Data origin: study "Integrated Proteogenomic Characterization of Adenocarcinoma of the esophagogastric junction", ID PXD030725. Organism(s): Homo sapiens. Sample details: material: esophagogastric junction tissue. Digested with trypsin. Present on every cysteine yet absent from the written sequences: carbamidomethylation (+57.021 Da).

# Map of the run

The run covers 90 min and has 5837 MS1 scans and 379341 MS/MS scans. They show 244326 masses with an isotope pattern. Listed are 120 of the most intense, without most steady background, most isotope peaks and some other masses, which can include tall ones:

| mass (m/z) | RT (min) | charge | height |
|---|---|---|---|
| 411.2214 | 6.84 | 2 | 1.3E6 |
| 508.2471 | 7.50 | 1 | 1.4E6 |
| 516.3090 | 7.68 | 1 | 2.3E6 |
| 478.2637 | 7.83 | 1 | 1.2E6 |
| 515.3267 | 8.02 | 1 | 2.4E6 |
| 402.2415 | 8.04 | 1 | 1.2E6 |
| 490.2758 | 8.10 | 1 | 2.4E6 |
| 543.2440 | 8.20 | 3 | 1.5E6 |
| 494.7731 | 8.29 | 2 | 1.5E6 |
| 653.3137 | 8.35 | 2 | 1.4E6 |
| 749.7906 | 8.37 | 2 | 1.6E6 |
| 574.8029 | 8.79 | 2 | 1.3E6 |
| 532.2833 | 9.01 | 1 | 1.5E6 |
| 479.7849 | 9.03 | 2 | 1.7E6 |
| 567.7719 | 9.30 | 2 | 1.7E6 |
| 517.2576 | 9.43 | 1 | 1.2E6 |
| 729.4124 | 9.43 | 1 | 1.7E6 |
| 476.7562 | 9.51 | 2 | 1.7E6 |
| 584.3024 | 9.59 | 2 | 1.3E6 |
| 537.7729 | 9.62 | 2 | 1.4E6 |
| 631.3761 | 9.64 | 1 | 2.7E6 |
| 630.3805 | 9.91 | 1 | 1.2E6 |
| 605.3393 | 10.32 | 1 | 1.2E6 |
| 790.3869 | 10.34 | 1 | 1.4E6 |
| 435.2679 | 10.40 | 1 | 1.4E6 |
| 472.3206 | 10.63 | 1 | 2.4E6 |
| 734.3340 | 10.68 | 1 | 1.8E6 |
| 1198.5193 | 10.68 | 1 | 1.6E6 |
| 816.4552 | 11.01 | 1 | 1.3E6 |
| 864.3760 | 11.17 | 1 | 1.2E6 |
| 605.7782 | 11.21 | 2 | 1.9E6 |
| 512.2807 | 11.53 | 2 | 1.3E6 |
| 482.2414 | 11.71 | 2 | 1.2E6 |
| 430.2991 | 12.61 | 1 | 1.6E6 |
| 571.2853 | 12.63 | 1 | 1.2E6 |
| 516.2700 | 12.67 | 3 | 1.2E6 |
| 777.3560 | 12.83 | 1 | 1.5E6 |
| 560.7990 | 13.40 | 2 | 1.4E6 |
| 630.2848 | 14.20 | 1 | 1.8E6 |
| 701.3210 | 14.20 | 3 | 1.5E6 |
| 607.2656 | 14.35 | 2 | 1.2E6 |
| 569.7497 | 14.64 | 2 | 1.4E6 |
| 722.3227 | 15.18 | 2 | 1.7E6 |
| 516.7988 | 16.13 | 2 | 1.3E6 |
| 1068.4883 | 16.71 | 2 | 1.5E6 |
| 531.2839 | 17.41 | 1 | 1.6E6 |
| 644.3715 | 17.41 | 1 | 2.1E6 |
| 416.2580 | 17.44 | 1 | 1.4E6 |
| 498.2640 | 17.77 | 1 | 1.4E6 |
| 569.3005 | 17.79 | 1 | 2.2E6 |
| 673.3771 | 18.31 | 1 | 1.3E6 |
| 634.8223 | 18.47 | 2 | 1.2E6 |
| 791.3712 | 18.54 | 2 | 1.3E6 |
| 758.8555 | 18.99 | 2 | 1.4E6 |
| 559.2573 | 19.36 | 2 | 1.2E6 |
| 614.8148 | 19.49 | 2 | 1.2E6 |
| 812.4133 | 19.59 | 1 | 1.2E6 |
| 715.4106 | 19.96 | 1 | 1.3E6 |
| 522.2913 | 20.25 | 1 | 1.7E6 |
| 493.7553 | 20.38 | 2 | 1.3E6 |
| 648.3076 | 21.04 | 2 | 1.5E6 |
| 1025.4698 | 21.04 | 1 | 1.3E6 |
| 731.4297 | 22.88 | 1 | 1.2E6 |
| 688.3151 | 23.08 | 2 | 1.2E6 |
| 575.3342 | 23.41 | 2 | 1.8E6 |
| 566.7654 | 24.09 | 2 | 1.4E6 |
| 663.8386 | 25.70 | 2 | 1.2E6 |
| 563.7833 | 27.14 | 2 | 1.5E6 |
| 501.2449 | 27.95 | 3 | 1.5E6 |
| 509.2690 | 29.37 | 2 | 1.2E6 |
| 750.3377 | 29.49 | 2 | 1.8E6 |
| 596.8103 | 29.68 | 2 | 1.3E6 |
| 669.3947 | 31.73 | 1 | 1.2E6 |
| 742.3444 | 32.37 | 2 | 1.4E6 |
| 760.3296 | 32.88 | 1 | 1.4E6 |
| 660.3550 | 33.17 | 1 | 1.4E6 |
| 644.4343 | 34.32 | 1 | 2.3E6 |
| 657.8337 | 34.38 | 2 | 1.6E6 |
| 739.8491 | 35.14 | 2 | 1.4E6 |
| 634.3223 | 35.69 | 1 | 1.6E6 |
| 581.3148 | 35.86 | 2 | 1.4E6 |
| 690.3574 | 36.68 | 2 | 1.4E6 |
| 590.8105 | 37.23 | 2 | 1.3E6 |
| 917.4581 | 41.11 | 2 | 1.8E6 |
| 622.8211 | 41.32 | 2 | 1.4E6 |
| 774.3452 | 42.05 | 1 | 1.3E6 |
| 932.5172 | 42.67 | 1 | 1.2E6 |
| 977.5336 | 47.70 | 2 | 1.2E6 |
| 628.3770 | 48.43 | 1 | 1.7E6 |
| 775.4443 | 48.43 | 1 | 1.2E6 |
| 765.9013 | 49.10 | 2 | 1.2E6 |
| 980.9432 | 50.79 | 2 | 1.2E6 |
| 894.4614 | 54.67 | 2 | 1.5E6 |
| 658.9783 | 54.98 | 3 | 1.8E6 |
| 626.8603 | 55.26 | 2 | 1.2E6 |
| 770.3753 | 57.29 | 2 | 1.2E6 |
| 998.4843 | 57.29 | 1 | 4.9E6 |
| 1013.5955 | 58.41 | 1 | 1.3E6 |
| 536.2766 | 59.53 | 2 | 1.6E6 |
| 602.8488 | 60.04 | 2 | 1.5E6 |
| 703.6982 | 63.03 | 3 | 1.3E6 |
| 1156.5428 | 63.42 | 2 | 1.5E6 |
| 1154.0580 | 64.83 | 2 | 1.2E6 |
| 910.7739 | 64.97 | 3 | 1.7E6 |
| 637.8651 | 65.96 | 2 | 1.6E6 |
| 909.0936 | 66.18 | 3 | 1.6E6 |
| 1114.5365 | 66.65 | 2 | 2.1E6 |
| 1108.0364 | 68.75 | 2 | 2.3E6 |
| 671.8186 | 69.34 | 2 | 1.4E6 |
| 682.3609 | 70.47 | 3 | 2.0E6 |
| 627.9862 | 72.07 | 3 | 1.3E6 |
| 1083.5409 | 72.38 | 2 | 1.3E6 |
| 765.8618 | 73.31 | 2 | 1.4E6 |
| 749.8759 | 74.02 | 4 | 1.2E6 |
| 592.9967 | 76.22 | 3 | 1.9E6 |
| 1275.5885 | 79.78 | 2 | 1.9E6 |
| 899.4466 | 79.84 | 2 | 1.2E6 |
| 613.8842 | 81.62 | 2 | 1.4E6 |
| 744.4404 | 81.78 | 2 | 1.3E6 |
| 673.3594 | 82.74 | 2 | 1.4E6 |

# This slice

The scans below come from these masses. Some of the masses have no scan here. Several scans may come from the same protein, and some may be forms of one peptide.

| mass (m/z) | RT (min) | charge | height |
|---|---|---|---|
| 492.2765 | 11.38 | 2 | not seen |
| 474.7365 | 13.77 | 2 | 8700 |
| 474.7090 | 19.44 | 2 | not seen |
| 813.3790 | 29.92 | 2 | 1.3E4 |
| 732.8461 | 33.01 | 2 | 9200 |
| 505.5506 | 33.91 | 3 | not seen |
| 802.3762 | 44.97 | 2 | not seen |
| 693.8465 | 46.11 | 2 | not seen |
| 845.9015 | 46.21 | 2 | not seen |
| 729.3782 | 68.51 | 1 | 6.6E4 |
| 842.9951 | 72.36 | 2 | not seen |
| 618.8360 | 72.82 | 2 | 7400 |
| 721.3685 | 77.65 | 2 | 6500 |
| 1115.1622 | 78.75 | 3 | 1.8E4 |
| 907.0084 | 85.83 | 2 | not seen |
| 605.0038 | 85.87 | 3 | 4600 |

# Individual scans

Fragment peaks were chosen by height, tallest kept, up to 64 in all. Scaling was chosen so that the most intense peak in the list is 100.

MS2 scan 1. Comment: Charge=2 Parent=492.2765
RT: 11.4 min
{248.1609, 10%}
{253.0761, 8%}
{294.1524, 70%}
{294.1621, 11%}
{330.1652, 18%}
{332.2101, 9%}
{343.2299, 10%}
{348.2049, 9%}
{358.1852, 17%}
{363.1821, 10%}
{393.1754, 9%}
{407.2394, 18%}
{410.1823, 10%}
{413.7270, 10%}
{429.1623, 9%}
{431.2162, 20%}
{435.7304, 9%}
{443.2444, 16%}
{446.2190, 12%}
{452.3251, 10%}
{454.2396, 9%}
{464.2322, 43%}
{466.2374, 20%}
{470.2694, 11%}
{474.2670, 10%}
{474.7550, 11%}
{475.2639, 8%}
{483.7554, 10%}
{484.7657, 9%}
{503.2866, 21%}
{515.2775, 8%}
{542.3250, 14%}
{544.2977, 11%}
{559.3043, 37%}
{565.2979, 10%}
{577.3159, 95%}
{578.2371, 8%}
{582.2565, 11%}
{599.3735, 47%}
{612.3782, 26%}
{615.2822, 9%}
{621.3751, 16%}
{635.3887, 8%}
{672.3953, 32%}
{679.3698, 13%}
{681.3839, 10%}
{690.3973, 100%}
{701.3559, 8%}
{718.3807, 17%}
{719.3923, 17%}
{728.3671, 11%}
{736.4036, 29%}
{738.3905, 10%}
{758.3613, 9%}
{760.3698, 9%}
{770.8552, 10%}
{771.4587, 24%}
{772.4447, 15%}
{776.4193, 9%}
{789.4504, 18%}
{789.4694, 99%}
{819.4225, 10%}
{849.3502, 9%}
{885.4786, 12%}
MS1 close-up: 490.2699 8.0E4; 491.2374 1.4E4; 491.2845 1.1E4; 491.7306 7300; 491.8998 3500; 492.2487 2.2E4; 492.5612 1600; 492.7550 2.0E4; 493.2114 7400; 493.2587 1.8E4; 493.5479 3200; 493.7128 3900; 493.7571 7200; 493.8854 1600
What each peak is: {"248.1609": "y2 +TK", "363.1821": "y3 +D", "464.2322": "y4 +T", "577.3159": "y5 +L", "690.3973": "y6 +I", "789.4694": "y7 +V", "294.1524": "b3 +GHV", "407.2394": "b4 +I", "621.3751": "b6 +LT", "736.4036": "b7 +D", "446.2190": "y4-H2O", "559.3043": "y5-H2O", "672.3953": "y6-H2O", "771.4587": "y7-H2O", "772.4447": "y7-NH3", "718.3807": "b7-H2O", "819.4225": "b8-H2O", "330.1652": "int(LTD)"}
Possible identities:
1) GHVILTDTK (prob. 0.99)
From: Unconventional myosin-Ia (MYO1A, Q9UBC5)

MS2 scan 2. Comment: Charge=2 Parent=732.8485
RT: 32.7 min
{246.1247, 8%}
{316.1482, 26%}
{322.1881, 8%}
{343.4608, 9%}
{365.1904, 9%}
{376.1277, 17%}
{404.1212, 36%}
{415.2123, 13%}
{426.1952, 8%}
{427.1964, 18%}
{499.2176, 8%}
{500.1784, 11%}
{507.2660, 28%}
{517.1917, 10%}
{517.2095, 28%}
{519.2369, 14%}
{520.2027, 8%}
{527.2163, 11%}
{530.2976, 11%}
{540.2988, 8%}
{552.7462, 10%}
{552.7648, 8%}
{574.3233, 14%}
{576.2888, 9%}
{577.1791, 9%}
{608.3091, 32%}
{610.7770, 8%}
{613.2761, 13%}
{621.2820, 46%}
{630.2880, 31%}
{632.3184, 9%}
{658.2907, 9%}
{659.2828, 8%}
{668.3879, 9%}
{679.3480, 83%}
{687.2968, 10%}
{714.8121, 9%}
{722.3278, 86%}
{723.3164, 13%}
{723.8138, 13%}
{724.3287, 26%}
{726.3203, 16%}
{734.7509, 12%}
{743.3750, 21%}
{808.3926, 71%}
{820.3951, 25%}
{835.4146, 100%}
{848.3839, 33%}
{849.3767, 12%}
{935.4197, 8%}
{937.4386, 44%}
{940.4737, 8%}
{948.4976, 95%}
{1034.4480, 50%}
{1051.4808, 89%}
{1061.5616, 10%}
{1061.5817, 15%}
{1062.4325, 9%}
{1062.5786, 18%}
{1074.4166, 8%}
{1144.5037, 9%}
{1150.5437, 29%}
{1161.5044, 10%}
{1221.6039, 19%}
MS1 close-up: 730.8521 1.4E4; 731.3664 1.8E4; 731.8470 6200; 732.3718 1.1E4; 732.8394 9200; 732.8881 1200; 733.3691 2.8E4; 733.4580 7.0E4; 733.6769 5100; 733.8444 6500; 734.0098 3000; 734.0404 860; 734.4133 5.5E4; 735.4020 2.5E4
What each peak is: {"621.2820": "y7", "722.3278": "y8 +T", "835.4146": "y9 +I", "948.4976": "y10 +L", "1061.5817": "y11 +I", "1221.6039": "y12 +C", "404.1212": "b3 +DQC", "517.2095": "b4 +I", "630.2880": "b5 +L", "743.3750": "b6 +I", "500.1784": "b4-NH3", "376.1277": "a3", "724.3287": "p-NH3++", "1062.5786": "y11 13C"}
Possible identities:
1) DQCILITGESGSGK (prob. 0.90)
From: Unconventional myosin-Ia (MYO1A, Q9UBC5)
Likely co-fragmented peptide: SDLVNEEATGQFR [z=2] - b3 316.1482, y2 322.1881, y4 507.2660, y5 608.3091, y6 679.3480, y7 808.3926, y8 937.4386, y9 1051.4808, b11 1144.5037, y10 1150.5437

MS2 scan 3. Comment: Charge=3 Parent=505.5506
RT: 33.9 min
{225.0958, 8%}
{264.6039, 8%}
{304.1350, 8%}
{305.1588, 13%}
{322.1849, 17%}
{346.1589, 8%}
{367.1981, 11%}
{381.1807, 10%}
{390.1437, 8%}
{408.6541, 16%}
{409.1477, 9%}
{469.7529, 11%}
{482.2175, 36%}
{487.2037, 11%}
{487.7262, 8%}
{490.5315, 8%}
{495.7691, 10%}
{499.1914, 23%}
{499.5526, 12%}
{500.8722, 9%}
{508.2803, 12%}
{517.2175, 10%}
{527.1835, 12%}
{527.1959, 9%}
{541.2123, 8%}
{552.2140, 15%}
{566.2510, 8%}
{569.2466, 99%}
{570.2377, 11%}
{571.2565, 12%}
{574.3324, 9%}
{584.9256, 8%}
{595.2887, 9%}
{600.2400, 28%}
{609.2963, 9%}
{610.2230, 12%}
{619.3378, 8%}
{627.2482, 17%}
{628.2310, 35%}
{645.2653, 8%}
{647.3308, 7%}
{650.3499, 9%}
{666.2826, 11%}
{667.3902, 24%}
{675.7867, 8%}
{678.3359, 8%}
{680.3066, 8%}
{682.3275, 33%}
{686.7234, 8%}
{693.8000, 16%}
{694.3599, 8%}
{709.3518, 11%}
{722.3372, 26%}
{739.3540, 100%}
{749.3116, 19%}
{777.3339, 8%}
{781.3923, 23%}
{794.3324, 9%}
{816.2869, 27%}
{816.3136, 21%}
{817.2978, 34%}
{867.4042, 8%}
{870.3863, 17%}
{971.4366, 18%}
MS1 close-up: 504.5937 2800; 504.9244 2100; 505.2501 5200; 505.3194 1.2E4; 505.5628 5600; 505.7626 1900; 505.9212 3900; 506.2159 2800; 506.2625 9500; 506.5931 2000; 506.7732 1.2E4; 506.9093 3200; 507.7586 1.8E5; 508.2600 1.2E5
What each peak is: {"322.1849": "y2 +FR", "482.2175": "y3 +C", "569.2466": "y4 +S", "682.3275": "y5 +L", "739.3540": "y6 +G", "870.3863": "y7 +M", "971.4366": "y8 +T", "693.8000": "y11++ +YDH", "645.2653": "b5", "517.2175": "b9++", "305.1588": "y2-NH3", "552.2140": "y4-NH3", "722.3372": "y6-NH3", "527.1835": "b4-NH3", "627.2482": "b5-H2O", "628.2310": "b5-NH3", "816.2869": "b7-NH3", "408.6541": "b7-NH3++", "499.5526": "p-H2O+++"}
Possible identities:
1) QYDHTMGLSCFR (prob. 0.99)
From: Unconventional myosin-Ia (MYO1A, Q9UBC5)

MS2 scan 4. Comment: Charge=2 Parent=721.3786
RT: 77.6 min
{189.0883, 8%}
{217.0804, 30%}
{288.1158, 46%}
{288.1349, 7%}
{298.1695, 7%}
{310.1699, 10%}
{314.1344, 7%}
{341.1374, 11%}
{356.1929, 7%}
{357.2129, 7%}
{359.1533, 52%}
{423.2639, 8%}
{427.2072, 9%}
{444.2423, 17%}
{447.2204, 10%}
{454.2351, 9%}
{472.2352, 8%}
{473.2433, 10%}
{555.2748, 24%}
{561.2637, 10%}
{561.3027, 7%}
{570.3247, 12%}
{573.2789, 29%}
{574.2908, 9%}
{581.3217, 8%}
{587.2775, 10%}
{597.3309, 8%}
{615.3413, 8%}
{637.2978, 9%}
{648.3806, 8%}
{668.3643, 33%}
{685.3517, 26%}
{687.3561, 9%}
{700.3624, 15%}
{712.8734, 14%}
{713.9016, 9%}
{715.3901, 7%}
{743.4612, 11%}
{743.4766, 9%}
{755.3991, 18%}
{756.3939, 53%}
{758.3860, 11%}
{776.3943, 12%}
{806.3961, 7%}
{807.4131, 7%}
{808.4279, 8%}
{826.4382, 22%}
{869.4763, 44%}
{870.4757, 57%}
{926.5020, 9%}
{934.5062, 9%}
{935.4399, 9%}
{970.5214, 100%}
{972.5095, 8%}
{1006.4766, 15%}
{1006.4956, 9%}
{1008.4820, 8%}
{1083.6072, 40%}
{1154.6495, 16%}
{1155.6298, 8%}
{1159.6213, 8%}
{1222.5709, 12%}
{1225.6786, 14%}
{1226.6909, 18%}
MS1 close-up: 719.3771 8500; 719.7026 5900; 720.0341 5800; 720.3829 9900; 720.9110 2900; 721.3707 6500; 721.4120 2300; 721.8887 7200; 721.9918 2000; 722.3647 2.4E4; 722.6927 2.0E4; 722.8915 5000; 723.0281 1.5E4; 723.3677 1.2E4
What each peak is: {"423.2639": "y3 +IYK", "570.3247": "y4 +F", "685.3517": "y5 +D", "756.3939": "y6 +A", "869.4763": "y7 +L", "970.5214": "y8 +T", "1083.6072": "y9 +L", "1154.6495": "y10 +A", "1225.6786": "y11 +A", "217.0804": "b2 +SE", "288.1158": "b3 +A", "359.1533": "b4 +A", "472.2352": "b5 +L", "573.2789": "b6 +T", "454.2351": "b5-H2O", "555.2748": "b6-H2O", "668.3643": "b7-H2O", "189.0883": "a2", "444.2423": "a5", "712.8734": "p-NH3++", "357.2129": "int(AALT)", "447.2204": "int(LADF)", "1226.6909": "y11 13C"}
Possible identities:
1) SEAALTLADFIYK (prob. 0.99)
From: Unconventional myosin-Ia (MYO1A, Q9UBC5)

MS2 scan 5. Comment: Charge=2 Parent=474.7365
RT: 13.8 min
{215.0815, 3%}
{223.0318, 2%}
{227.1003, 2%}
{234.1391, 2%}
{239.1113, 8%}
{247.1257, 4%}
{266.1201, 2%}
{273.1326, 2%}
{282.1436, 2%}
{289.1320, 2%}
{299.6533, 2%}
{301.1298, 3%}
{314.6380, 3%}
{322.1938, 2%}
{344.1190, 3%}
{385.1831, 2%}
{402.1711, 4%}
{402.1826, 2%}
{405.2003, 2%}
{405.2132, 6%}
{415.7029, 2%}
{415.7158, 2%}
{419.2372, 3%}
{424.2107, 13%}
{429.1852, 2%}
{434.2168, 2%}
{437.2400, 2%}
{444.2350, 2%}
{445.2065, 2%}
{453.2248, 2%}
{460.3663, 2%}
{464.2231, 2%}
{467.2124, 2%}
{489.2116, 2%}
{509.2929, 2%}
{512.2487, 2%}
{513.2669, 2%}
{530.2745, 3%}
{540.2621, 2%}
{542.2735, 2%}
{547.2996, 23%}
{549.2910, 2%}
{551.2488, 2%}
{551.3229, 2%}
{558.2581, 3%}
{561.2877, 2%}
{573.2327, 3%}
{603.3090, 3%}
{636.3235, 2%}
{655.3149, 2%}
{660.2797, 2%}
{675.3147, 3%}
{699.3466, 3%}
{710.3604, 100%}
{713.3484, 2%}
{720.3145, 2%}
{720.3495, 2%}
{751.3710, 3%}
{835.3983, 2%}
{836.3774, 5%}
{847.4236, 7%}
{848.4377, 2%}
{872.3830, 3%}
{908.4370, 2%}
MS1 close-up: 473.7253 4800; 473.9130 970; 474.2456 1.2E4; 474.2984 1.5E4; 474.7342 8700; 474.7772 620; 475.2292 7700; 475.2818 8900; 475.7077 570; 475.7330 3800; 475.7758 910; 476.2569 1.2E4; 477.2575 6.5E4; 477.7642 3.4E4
What each peak is: {"419.2372": "y3 +LMR", "547.2996": "y4 +Q", "710.3604": "y5 +Y", "847.4236": "y6 +H", "424.2107": "y6++", "239.1113": "b2 +TH", "402.1826": "b3 +Y", "289.1320": "y2-NH3", "530.2745": "y4-NH3", "415.7029": "y6-NH3++", "273.1326": "int(HY-CO)", "301.1298": "int(HY)", "405.2132": "int(YQL)", "429.1852": "int(HYQ)"}
Possible identities:
1) THYQLMR (prob. 0.85)
From: Unconventional myosin-Ia (MYO1A, Q9UBC5)

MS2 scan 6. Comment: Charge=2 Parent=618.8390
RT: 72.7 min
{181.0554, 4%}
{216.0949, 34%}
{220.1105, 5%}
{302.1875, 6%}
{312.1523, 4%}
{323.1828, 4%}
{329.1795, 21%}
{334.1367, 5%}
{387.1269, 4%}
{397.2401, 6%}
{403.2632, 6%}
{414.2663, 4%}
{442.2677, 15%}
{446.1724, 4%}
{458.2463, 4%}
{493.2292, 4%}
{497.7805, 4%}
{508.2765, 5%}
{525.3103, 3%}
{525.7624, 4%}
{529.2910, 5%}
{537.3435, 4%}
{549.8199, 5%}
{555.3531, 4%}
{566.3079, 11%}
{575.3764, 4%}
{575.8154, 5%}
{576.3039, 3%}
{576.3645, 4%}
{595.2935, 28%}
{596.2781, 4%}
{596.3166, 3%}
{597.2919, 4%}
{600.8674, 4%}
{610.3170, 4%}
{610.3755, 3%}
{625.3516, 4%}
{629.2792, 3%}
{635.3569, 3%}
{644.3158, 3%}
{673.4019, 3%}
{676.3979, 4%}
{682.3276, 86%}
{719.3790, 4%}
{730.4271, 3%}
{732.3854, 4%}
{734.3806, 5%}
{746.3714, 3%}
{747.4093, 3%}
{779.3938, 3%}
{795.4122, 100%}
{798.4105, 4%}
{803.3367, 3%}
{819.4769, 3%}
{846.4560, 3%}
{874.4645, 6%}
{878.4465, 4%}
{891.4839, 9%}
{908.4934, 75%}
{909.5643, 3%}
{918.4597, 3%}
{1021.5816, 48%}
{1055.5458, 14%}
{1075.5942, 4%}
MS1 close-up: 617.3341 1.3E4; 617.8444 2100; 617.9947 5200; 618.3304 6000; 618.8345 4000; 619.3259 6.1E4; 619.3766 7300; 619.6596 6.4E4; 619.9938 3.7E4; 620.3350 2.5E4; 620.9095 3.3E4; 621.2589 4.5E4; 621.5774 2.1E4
What each peak is: {"508.2765": "y3 +WFR", "595.2935": "y4 +S", "682.3276": "y5 +S", "795.4122": "y6 +I", "908.4934": "y7 +L", "1021.5816": "y8 +I", "216.0949": "b2 +SQ", "329.1795": "b3 +I", "442.2677": "b4 +L", "555.3531": "b5 +I", "891.4839": "y7-NH3", "566.3079": "y9-H2O++", "312.1523": "b3-NH3", "537.3435": "b5-H2O", "625.3516": "b6-NH3", "414.2663": "a4", "610.3170": "p-NH3++"}
Possible identities:
1) SQILISSWFR (prob. 0.99)
From: Unconventional myosin-Ia (MYO1A, Q9UBC5)

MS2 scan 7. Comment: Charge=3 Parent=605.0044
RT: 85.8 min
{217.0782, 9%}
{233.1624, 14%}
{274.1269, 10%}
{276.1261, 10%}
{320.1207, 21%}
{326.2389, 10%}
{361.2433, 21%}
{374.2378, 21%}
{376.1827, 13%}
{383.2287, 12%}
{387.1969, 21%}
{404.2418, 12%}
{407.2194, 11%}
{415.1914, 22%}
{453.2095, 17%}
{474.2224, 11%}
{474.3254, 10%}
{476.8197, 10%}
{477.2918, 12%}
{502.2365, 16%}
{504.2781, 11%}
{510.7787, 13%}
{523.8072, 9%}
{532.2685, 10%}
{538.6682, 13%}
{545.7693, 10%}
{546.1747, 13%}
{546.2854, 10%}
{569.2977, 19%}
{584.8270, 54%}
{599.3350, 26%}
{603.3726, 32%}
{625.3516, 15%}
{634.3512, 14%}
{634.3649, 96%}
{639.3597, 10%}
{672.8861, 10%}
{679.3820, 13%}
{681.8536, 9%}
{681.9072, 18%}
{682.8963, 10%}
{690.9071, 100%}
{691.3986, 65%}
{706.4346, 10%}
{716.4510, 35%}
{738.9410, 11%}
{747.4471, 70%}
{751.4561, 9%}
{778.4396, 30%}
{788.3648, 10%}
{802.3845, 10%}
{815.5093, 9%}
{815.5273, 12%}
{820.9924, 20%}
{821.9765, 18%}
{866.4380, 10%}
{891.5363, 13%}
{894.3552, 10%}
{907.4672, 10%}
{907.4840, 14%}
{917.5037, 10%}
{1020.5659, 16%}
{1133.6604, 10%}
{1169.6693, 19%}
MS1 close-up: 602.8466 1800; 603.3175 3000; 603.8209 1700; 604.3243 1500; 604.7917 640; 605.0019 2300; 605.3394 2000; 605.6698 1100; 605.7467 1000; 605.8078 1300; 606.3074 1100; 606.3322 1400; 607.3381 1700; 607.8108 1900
What each peak is: {"361.2433": "y3 +LTK", "474.3254": "y4 +L", "603.3726": "y5 +E", "716.4510": "y6 +I", "815.5273": "y7 +V", "584.8270": "y10++ +SEH", "634.3649": "y11++ +V", "690.9071": "y12++ +L", "747.4471": "y13++ +L", "820.9924": "y14++ +F", "320.1207": "b3 +GDF", "546.2854": "b5 +LL", "625.3516": "y11-H2O++", "681.9072": "y12-H2O++", "738.9410": "y13-NH3++", "415.1914": "b4-H2O", "599.3350": "p-NH3+++", "376.1827": "int(DFL)", "453.2095": "int(VSEH)"}
Possible identities:
1) GDFLLVSEHVIELLTK (prob. 0.99)
From: Unconventional myosin-Ia (MYO1A, Q9UBC5)

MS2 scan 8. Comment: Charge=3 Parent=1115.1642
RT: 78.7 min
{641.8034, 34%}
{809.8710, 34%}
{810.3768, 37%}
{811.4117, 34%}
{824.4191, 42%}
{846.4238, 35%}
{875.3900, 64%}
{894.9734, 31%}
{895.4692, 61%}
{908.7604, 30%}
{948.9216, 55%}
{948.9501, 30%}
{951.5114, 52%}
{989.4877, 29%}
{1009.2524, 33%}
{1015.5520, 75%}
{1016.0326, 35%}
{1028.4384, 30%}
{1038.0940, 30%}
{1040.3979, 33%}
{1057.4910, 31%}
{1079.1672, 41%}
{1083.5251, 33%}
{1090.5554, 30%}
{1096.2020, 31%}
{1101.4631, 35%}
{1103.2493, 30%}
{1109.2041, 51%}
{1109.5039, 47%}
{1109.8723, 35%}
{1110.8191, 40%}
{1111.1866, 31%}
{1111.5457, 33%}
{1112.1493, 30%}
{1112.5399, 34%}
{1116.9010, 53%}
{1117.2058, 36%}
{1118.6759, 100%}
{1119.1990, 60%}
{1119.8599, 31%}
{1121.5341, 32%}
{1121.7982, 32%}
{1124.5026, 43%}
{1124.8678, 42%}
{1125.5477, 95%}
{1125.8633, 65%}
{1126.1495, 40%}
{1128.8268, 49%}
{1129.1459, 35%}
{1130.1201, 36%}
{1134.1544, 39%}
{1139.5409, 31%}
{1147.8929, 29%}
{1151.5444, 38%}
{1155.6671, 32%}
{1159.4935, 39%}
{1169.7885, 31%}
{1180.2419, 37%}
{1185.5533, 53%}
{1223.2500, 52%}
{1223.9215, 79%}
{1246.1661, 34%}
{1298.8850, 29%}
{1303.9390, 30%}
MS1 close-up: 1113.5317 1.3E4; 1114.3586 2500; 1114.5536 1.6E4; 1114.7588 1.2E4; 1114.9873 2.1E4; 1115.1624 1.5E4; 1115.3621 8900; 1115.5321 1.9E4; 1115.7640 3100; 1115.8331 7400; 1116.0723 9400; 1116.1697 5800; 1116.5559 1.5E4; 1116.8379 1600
What each peak is: {"811.4117": "y7", "824.4191": "b8", "1028.4384": "b18++", "1159.4935": "b20++ +FD", "1124.5026": "y10-NH3", "1109.5039": "p-NH3+++"}
Possible identities:
1) KSDGVHTVETEVGDYMFCFDNTFSTISEK (prob. 0.60)
From: Transmembrane emp24 domain-containing protein 5 (TMED5, Q9Y3A6), if the peptide is right

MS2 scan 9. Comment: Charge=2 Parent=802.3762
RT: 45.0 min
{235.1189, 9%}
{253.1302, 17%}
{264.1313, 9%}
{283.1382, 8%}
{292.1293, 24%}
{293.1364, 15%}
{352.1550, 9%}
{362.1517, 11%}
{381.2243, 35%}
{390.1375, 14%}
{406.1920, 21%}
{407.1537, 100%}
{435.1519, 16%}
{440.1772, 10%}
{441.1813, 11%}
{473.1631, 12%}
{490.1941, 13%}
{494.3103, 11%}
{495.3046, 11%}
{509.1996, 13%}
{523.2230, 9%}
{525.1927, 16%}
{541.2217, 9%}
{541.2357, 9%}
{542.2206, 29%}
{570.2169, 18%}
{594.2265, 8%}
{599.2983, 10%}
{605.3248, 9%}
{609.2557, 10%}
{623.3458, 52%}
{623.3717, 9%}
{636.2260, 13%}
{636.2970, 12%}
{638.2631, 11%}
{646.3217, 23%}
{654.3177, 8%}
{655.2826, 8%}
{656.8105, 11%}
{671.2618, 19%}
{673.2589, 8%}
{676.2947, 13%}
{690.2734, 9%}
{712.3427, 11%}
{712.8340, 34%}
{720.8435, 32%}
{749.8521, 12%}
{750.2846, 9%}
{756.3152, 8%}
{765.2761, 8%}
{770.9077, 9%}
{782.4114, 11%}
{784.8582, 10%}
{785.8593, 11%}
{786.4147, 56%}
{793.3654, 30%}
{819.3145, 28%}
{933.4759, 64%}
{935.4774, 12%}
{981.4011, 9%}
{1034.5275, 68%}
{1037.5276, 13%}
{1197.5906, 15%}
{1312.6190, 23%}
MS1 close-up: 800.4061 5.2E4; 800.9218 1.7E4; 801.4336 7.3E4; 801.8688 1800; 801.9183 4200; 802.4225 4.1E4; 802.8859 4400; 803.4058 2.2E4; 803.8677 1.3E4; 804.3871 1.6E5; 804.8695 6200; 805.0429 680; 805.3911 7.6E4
What each peak is: {"253.1302": "y2 +PH", "381.2243": "y3 +K", "494.3103": "y4 +L", "623.3458": "y5 +E", "786.4147": "y6 +Y", "933.4759": "y7 +F", "1034.5275": "y8 +T", "1197.5906": "y9 +Y", "599.2983": "y9++", "1312.6190": "y10 +D", "656.8105": "y10++", "720.8435": "y11++ +Q", "292.1293": "b2 +YQ", "407.1537": "b3 +D", "570.2169": "b4 +Y", "671.2618": "b5 +T", "981.4011": "b7 +FY", "235.1189": "y2-H2O", "712.3427": "y11-NH3++", "264.1313": "a2", "542.2206": "a4", "793.3654": "p-H2O++", "440.1772": "int(FYE)"}
Possible identities:
1) YQDYTFYELKPH (prob. 0.99)
From: Unconventional myosin-Ia (MYO1A, Q9UBC5)

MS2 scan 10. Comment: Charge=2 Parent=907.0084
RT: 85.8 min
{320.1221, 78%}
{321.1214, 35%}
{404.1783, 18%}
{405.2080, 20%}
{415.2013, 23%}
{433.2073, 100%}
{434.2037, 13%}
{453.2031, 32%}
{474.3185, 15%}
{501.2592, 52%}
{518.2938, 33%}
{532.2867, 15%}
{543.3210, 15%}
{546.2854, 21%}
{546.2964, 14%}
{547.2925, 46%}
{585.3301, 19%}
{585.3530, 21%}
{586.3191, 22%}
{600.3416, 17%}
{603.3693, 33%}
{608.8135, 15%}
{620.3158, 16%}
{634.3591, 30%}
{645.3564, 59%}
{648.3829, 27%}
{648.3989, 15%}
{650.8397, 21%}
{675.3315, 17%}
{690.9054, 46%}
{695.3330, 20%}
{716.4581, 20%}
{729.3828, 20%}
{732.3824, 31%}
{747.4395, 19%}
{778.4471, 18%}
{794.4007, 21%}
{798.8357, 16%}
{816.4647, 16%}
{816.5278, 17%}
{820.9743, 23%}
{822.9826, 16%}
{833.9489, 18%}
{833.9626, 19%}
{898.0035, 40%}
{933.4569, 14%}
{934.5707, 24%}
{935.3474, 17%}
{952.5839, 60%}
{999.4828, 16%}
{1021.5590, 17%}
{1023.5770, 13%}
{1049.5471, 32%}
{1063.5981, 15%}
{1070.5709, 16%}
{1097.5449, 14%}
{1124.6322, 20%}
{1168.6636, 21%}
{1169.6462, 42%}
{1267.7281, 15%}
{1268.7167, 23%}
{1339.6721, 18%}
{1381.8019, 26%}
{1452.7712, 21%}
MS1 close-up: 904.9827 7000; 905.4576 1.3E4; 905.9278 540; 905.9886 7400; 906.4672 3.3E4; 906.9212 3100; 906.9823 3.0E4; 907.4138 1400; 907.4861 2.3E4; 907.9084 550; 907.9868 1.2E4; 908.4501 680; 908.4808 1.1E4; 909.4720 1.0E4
Same neutral mass as scan 7, at another charge and at about the same time. The peaks in common include that scan's b3, b5, y5, y6, y11++, y12++, y13++ and y14++.
What each peak is: {"603.3693": "y5", "716.4581": "y6 +I", "952.5839": "y8 +HV", "1168.6636": "y10 +SE", "1267.7281": "y11 +V", "634.3591": "y11++", "690.9054": "y12++ +L", "747.4395": "y13++ +L", "820.9743": "y14++ +F", "320.1221": "b3 +GDF", "433.2073": "b4 +L", "546.2964": "b5 +L", "645.3564": "b6 +V", "732.3824": "b7 +S", "1097.5449": "b10 +EHV", "1339.6721": "b12 +IE", "1452.7712": "b13 +L", "833.9626": "b15++ +LT", "585.3530": "y5-H2O", "934.5707": "y8-H2O", "1063.5981": "y9-H2O", "415.2013": "b4-H2O", "518.2938": "a5", "898.0035": "p-H2O++"}
Possible identities:
1) GDFLLVSEHVIELLTK (prob. 0.99)
From: Unconventional myosin-Ia (MYO1A, Q9UBC5)

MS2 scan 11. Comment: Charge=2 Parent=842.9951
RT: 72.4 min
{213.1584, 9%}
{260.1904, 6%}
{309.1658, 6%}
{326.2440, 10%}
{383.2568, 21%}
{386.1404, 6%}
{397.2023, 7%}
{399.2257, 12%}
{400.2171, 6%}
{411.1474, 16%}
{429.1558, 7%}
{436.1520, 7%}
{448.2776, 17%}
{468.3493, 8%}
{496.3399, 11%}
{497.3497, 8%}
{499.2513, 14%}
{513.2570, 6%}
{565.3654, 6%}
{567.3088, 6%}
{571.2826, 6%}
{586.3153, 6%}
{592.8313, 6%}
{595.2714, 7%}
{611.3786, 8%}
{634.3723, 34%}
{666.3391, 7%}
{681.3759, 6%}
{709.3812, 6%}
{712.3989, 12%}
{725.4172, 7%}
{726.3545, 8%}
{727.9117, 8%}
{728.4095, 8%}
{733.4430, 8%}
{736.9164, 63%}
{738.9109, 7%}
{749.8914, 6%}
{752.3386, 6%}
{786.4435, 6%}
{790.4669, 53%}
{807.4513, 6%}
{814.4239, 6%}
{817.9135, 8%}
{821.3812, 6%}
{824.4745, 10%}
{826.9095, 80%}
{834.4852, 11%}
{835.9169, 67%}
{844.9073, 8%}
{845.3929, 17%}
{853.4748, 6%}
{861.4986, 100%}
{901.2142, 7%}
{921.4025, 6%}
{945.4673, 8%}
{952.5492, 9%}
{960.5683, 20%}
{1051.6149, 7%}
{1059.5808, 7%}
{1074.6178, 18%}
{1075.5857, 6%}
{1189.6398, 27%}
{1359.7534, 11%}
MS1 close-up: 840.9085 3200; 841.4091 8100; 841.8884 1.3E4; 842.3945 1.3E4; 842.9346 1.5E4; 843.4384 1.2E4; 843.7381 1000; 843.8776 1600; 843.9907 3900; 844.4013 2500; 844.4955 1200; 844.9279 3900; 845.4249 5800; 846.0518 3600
What each peak is: {"448.2776": "y4", "634.3723": "y6 +SV", "733.4430": "y7 +V", "790.4669": "y8 +G", "861.4986": "y9 +A", "960.5683": "y10 +V", "1074.6178": "y11 +N", "1189.6398": "y12 +D", "1359.7534": "y14 +GL", "736.9164": "y15++ +I", "786.4435": "y16++ +V", "213.1584": "b2 +IV", "326.2440": "b3 +I", "496.3399": "b5 +GL", "611.3786": "b6 +D", "725.4172": "b7 +N", "824.4745": "b8 +V", "952.5492": "b10 +AG", "1051.6149": "b11 +V", "586.3153": "y12-H2O++", "727.9117": "y15-H2O++", "728.4095": "y15-NH3++", "807.4513": "b8-NH3", "468.3493": "a5", "834.4852": "p-NH3++", "399.2257": "int(IGLD)"}
Possible identities:
1) IVIGLDNVAGVSVTSLK (prob. 0.99)
From: Unconventional myosin-Ia (MYO1A, Q9UBC5)

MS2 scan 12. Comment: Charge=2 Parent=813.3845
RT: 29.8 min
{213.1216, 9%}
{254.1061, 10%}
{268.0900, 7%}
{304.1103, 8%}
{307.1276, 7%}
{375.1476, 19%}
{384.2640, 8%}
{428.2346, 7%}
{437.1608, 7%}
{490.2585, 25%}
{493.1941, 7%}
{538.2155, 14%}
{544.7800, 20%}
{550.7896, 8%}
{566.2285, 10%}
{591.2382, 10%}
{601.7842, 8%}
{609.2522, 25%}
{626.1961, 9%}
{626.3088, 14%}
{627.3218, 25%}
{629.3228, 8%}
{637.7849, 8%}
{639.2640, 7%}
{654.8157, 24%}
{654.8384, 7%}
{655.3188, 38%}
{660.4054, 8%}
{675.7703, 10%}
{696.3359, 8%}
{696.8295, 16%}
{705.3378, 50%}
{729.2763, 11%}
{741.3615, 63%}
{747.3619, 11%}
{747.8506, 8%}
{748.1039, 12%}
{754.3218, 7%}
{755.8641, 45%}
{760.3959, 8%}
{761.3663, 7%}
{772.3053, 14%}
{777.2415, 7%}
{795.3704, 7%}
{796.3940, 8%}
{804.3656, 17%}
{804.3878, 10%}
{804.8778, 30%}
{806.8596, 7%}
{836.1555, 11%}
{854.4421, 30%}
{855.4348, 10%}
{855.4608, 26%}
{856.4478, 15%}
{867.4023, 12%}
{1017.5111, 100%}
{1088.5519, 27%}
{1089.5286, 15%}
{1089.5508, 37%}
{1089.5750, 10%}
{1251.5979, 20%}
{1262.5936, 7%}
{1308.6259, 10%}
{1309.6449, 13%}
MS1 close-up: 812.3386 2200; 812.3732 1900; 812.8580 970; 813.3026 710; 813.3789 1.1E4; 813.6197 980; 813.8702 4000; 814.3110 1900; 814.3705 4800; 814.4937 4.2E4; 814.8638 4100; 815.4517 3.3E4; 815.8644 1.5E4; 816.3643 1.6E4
What each peak is: {"490.2585": "y4", "627.3218": "y5 +H", "741.3615": "y6 +N", "854.4421": "y7 +L", "1017.5111": "y8 +Y", "1088.5519": "y9 +A", "544.7800": "y9++", "1251.5979": "y10 +Y", "626.3088": "y10++", "1308.6259": "y11 +G", "654.8157": "y11++", "705.3378": "y12++ +T", "755.8641": "y13++ +T", "375.1476": "b4", "538.2155": "b5 +Y", "609.2522": "b6 +A", "772.3053": "b7 +Y", "696.3359": "y12-H2O++", "696.8295": "y12-NH3++", "747.3619": "y13-NH3++", "591.2382": "b6-H2O", "867.4023": "b8-H2O", "804.3656": "p-H2O++", "804.8778": "p-NH3++", "655.3188": "y11++ 13C"}
Possible identities:
1) DTTGYAYLNHEVSR (prob. 0.99)
From: Unconventional myosin-Ia (MYO1A, Q9UBC5)

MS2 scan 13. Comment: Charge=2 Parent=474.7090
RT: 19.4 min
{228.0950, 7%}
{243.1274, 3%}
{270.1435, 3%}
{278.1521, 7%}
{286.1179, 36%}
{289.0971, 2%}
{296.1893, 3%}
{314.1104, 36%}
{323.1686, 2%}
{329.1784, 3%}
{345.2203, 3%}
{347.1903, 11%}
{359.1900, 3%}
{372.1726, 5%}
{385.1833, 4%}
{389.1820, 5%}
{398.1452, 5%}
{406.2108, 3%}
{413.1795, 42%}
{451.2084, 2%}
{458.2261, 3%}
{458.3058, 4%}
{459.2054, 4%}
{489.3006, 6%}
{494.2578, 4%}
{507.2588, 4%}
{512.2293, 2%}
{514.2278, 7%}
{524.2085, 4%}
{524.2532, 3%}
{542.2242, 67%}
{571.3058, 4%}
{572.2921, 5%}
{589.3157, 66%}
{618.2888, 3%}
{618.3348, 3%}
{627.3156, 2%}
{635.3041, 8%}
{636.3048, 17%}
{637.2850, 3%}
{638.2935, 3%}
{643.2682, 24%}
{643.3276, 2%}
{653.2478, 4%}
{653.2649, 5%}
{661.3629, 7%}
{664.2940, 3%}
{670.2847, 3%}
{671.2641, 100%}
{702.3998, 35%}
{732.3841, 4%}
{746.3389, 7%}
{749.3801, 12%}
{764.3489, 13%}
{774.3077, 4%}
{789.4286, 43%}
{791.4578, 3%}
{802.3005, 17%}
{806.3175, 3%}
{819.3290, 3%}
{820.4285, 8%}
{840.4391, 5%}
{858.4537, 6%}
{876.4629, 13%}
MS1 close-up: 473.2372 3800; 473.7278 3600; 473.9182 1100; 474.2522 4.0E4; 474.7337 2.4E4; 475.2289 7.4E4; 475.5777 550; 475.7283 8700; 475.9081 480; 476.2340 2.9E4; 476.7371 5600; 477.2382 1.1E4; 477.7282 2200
What each peak is: none made
Possible identities: unidentified
Some peaks fit a peptide that may have been co-isolated: ASSLIEEAK [z=2] - y3 347.1903, b4 359.1900, y5 589.3157, y6 702.3998, y8 876.4629

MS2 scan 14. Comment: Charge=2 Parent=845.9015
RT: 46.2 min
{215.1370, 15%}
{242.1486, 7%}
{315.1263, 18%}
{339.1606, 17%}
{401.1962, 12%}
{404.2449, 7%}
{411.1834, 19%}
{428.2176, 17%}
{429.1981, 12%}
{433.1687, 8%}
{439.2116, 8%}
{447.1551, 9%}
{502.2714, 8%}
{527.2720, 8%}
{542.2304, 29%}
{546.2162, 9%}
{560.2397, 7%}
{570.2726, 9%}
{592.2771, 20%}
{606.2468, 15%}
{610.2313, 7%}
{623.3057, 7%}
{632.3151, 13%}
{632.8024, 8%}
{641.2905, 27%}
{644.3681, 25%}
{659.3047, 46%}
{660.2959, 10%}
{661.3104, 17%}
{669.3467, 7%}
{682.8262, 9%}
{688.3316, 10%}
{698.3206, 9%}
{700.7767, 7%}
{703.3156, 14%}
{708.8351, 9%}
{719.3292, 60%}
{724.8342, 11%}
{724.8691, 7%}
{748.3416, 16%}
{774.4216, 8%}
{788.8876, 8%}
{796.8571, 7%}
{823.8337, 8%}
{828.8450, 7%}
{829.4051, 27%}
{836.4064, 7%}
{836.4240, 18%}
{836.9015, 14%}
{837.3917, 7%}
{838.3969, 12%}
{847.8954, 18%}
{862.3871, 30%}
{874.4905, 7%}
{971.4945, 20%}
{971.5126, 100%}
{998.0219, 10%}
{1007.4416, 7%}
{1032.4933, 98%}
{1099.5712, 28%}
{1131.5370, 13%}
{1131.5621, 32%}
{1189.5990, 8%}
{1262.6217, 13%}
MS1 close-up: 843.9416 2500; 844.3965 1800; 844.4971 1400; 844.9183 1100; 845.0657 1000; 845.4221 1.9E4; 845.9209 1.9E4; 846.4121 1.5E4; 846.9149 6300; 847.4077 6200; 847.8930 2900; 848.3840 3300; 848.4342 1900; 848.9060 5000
What each peak is: {"661.3104": "y5", "748.3416": "y6 +S", "862.3871": "y7 +N", "1032.4933": "y9 +GL", "1131.5621": "y10 +V", "1262.6217": "y11 +M", "724.8342": "y13++ +GE", "429.1981": "b4", "560.2397": "b5 +M", "659.3047": "b6 +V", "829.4051": "b8 +GL", "411.1834": "b4-H2O", "542.2304": "b5-H2O", "641.2905": "b6-H2O", "698.3206": "b7-H2O", "215.1370": "a2", "836.9015": "p-H2O++", "837.3917": "p-NH3++"}
Possible identities:
1) EIGEMVGLNSEEVER (prob. 0.99)
From: Unconventional myosin-Ia (MYO1A, Q9UBC5)
Likely co-fragmented peptide: IGAADYQPTEQDILR [z=2] - b3 242.1486, y5 644.3681, b7 719.3292, y8 971.5126, y9 1099.5712

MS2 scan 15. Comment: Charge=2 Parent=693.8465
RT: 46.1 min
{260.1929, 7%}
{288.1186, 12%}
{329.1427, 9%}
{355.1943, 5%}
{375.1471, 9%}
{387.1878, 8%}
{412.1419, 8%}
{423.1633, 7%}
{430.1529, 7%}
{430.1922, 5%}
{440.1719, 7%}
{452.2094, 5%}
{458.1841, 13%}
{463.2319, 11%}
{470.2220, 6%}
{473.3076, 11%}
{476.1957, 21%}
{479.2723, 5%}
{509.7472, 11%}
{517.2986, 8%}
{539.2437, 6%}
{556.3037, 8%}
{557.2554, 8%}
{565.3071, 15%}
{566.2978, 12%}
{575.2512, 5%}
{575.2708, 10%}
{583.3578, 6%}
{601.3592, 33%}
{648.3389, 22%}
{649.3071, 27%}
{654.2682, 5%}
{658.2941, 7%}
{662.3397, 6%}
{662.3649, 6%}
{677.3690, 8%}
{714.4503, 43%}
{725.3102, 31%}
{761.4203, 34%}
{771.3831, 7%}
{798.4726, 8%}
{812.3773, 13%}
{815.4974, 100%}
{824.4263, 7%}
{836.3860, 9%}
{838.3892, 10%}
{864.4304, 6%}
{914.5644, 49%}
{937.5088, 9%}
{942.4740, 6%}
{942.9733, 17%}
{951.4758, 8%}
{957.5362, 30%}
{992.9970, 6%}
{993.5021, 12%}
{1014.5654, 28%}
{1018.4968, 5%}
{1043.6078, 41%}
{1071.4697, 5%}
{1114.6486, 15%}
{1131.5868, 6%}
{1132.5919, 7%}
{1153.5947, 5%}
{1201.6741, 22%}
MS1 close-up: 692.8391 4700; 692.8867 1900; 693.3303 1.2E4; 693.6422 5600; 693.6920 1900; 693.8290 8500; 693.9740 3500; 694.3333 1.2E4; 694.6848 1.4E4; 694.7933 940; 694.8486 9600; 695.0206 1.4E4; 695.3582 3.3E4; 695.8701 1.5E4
What each peak is: {"517.2986": "y5", "648.3389": "y6 +M", "761.4203": "y7 +L", "957.5362": "y9 +PV", "479.2723": "y9++", "1014.5654": "y10 +G", "430.1529": "b5", "412.1419": "b5-H2O"}
Possible identities:
1) GGEEGPVLMAEAVK (prob. 0.90)
From: Unconventional myosin-Ia (MYO1A, Q9UBC5)

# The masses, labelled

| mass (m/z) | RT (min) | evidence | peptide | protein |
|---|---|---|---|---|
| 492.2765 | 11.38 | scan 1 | GHVILTDTK | MYO1A |
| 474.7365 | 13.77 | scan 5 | THYQLMR | MYO1A |
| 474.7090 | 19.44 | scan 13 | unknown | - |
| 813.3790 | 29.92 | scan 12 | DTTGYAYLNHEVSR | MYO1A |
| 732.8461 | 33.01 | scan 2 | DQCILITGESGSGK | MYO1A |
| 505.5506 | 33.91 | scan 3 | QYDHTMGLSCFR | MYO1A |
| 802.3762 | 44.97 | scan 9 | YQDYTFYELKPH | MYO1A |
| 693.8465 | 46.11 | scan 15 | GGEEGPVLMAEAVK | MYO1A |
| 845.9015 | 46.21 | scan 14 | EIGEMVGLNSEEVER | MYO1A |
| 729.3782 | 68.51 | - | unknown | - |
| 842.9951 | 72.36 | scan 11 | IVIGLDNVAGVSVTSLK | MYO1A |
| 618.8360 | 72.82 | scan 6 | SQILISSWFR | MYO1A |
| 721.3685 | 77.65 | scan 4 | SEAALTLADFIYK | MYO1A |
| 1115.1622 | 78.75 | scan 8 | KSDGVHTVETEVGDYMFCFDNTFSTISEK (uncertain) | TMED5, if the peptide is right |
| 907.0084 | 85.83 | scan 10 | GDFLLVSEHVIELLTK | MYO1A |
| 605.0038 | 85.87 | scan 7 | GDFLLVSEHVIELLTK | MYO1A |

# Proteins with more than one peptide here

- Scans 1, 2, 3, 4, 5, 6, 7, 9, 10, 11, 12, 14 and 15: 12 peptides of Unconventional myosin-Ia (MYO1A, Q9UBC5). These scans cover residues 65-76, 94-107, 221-234, 301-315, 493-504, 715-721, 723-732, 769-781, 887-900, 919-927, 933-949 and 967-982 of its 1043 residues.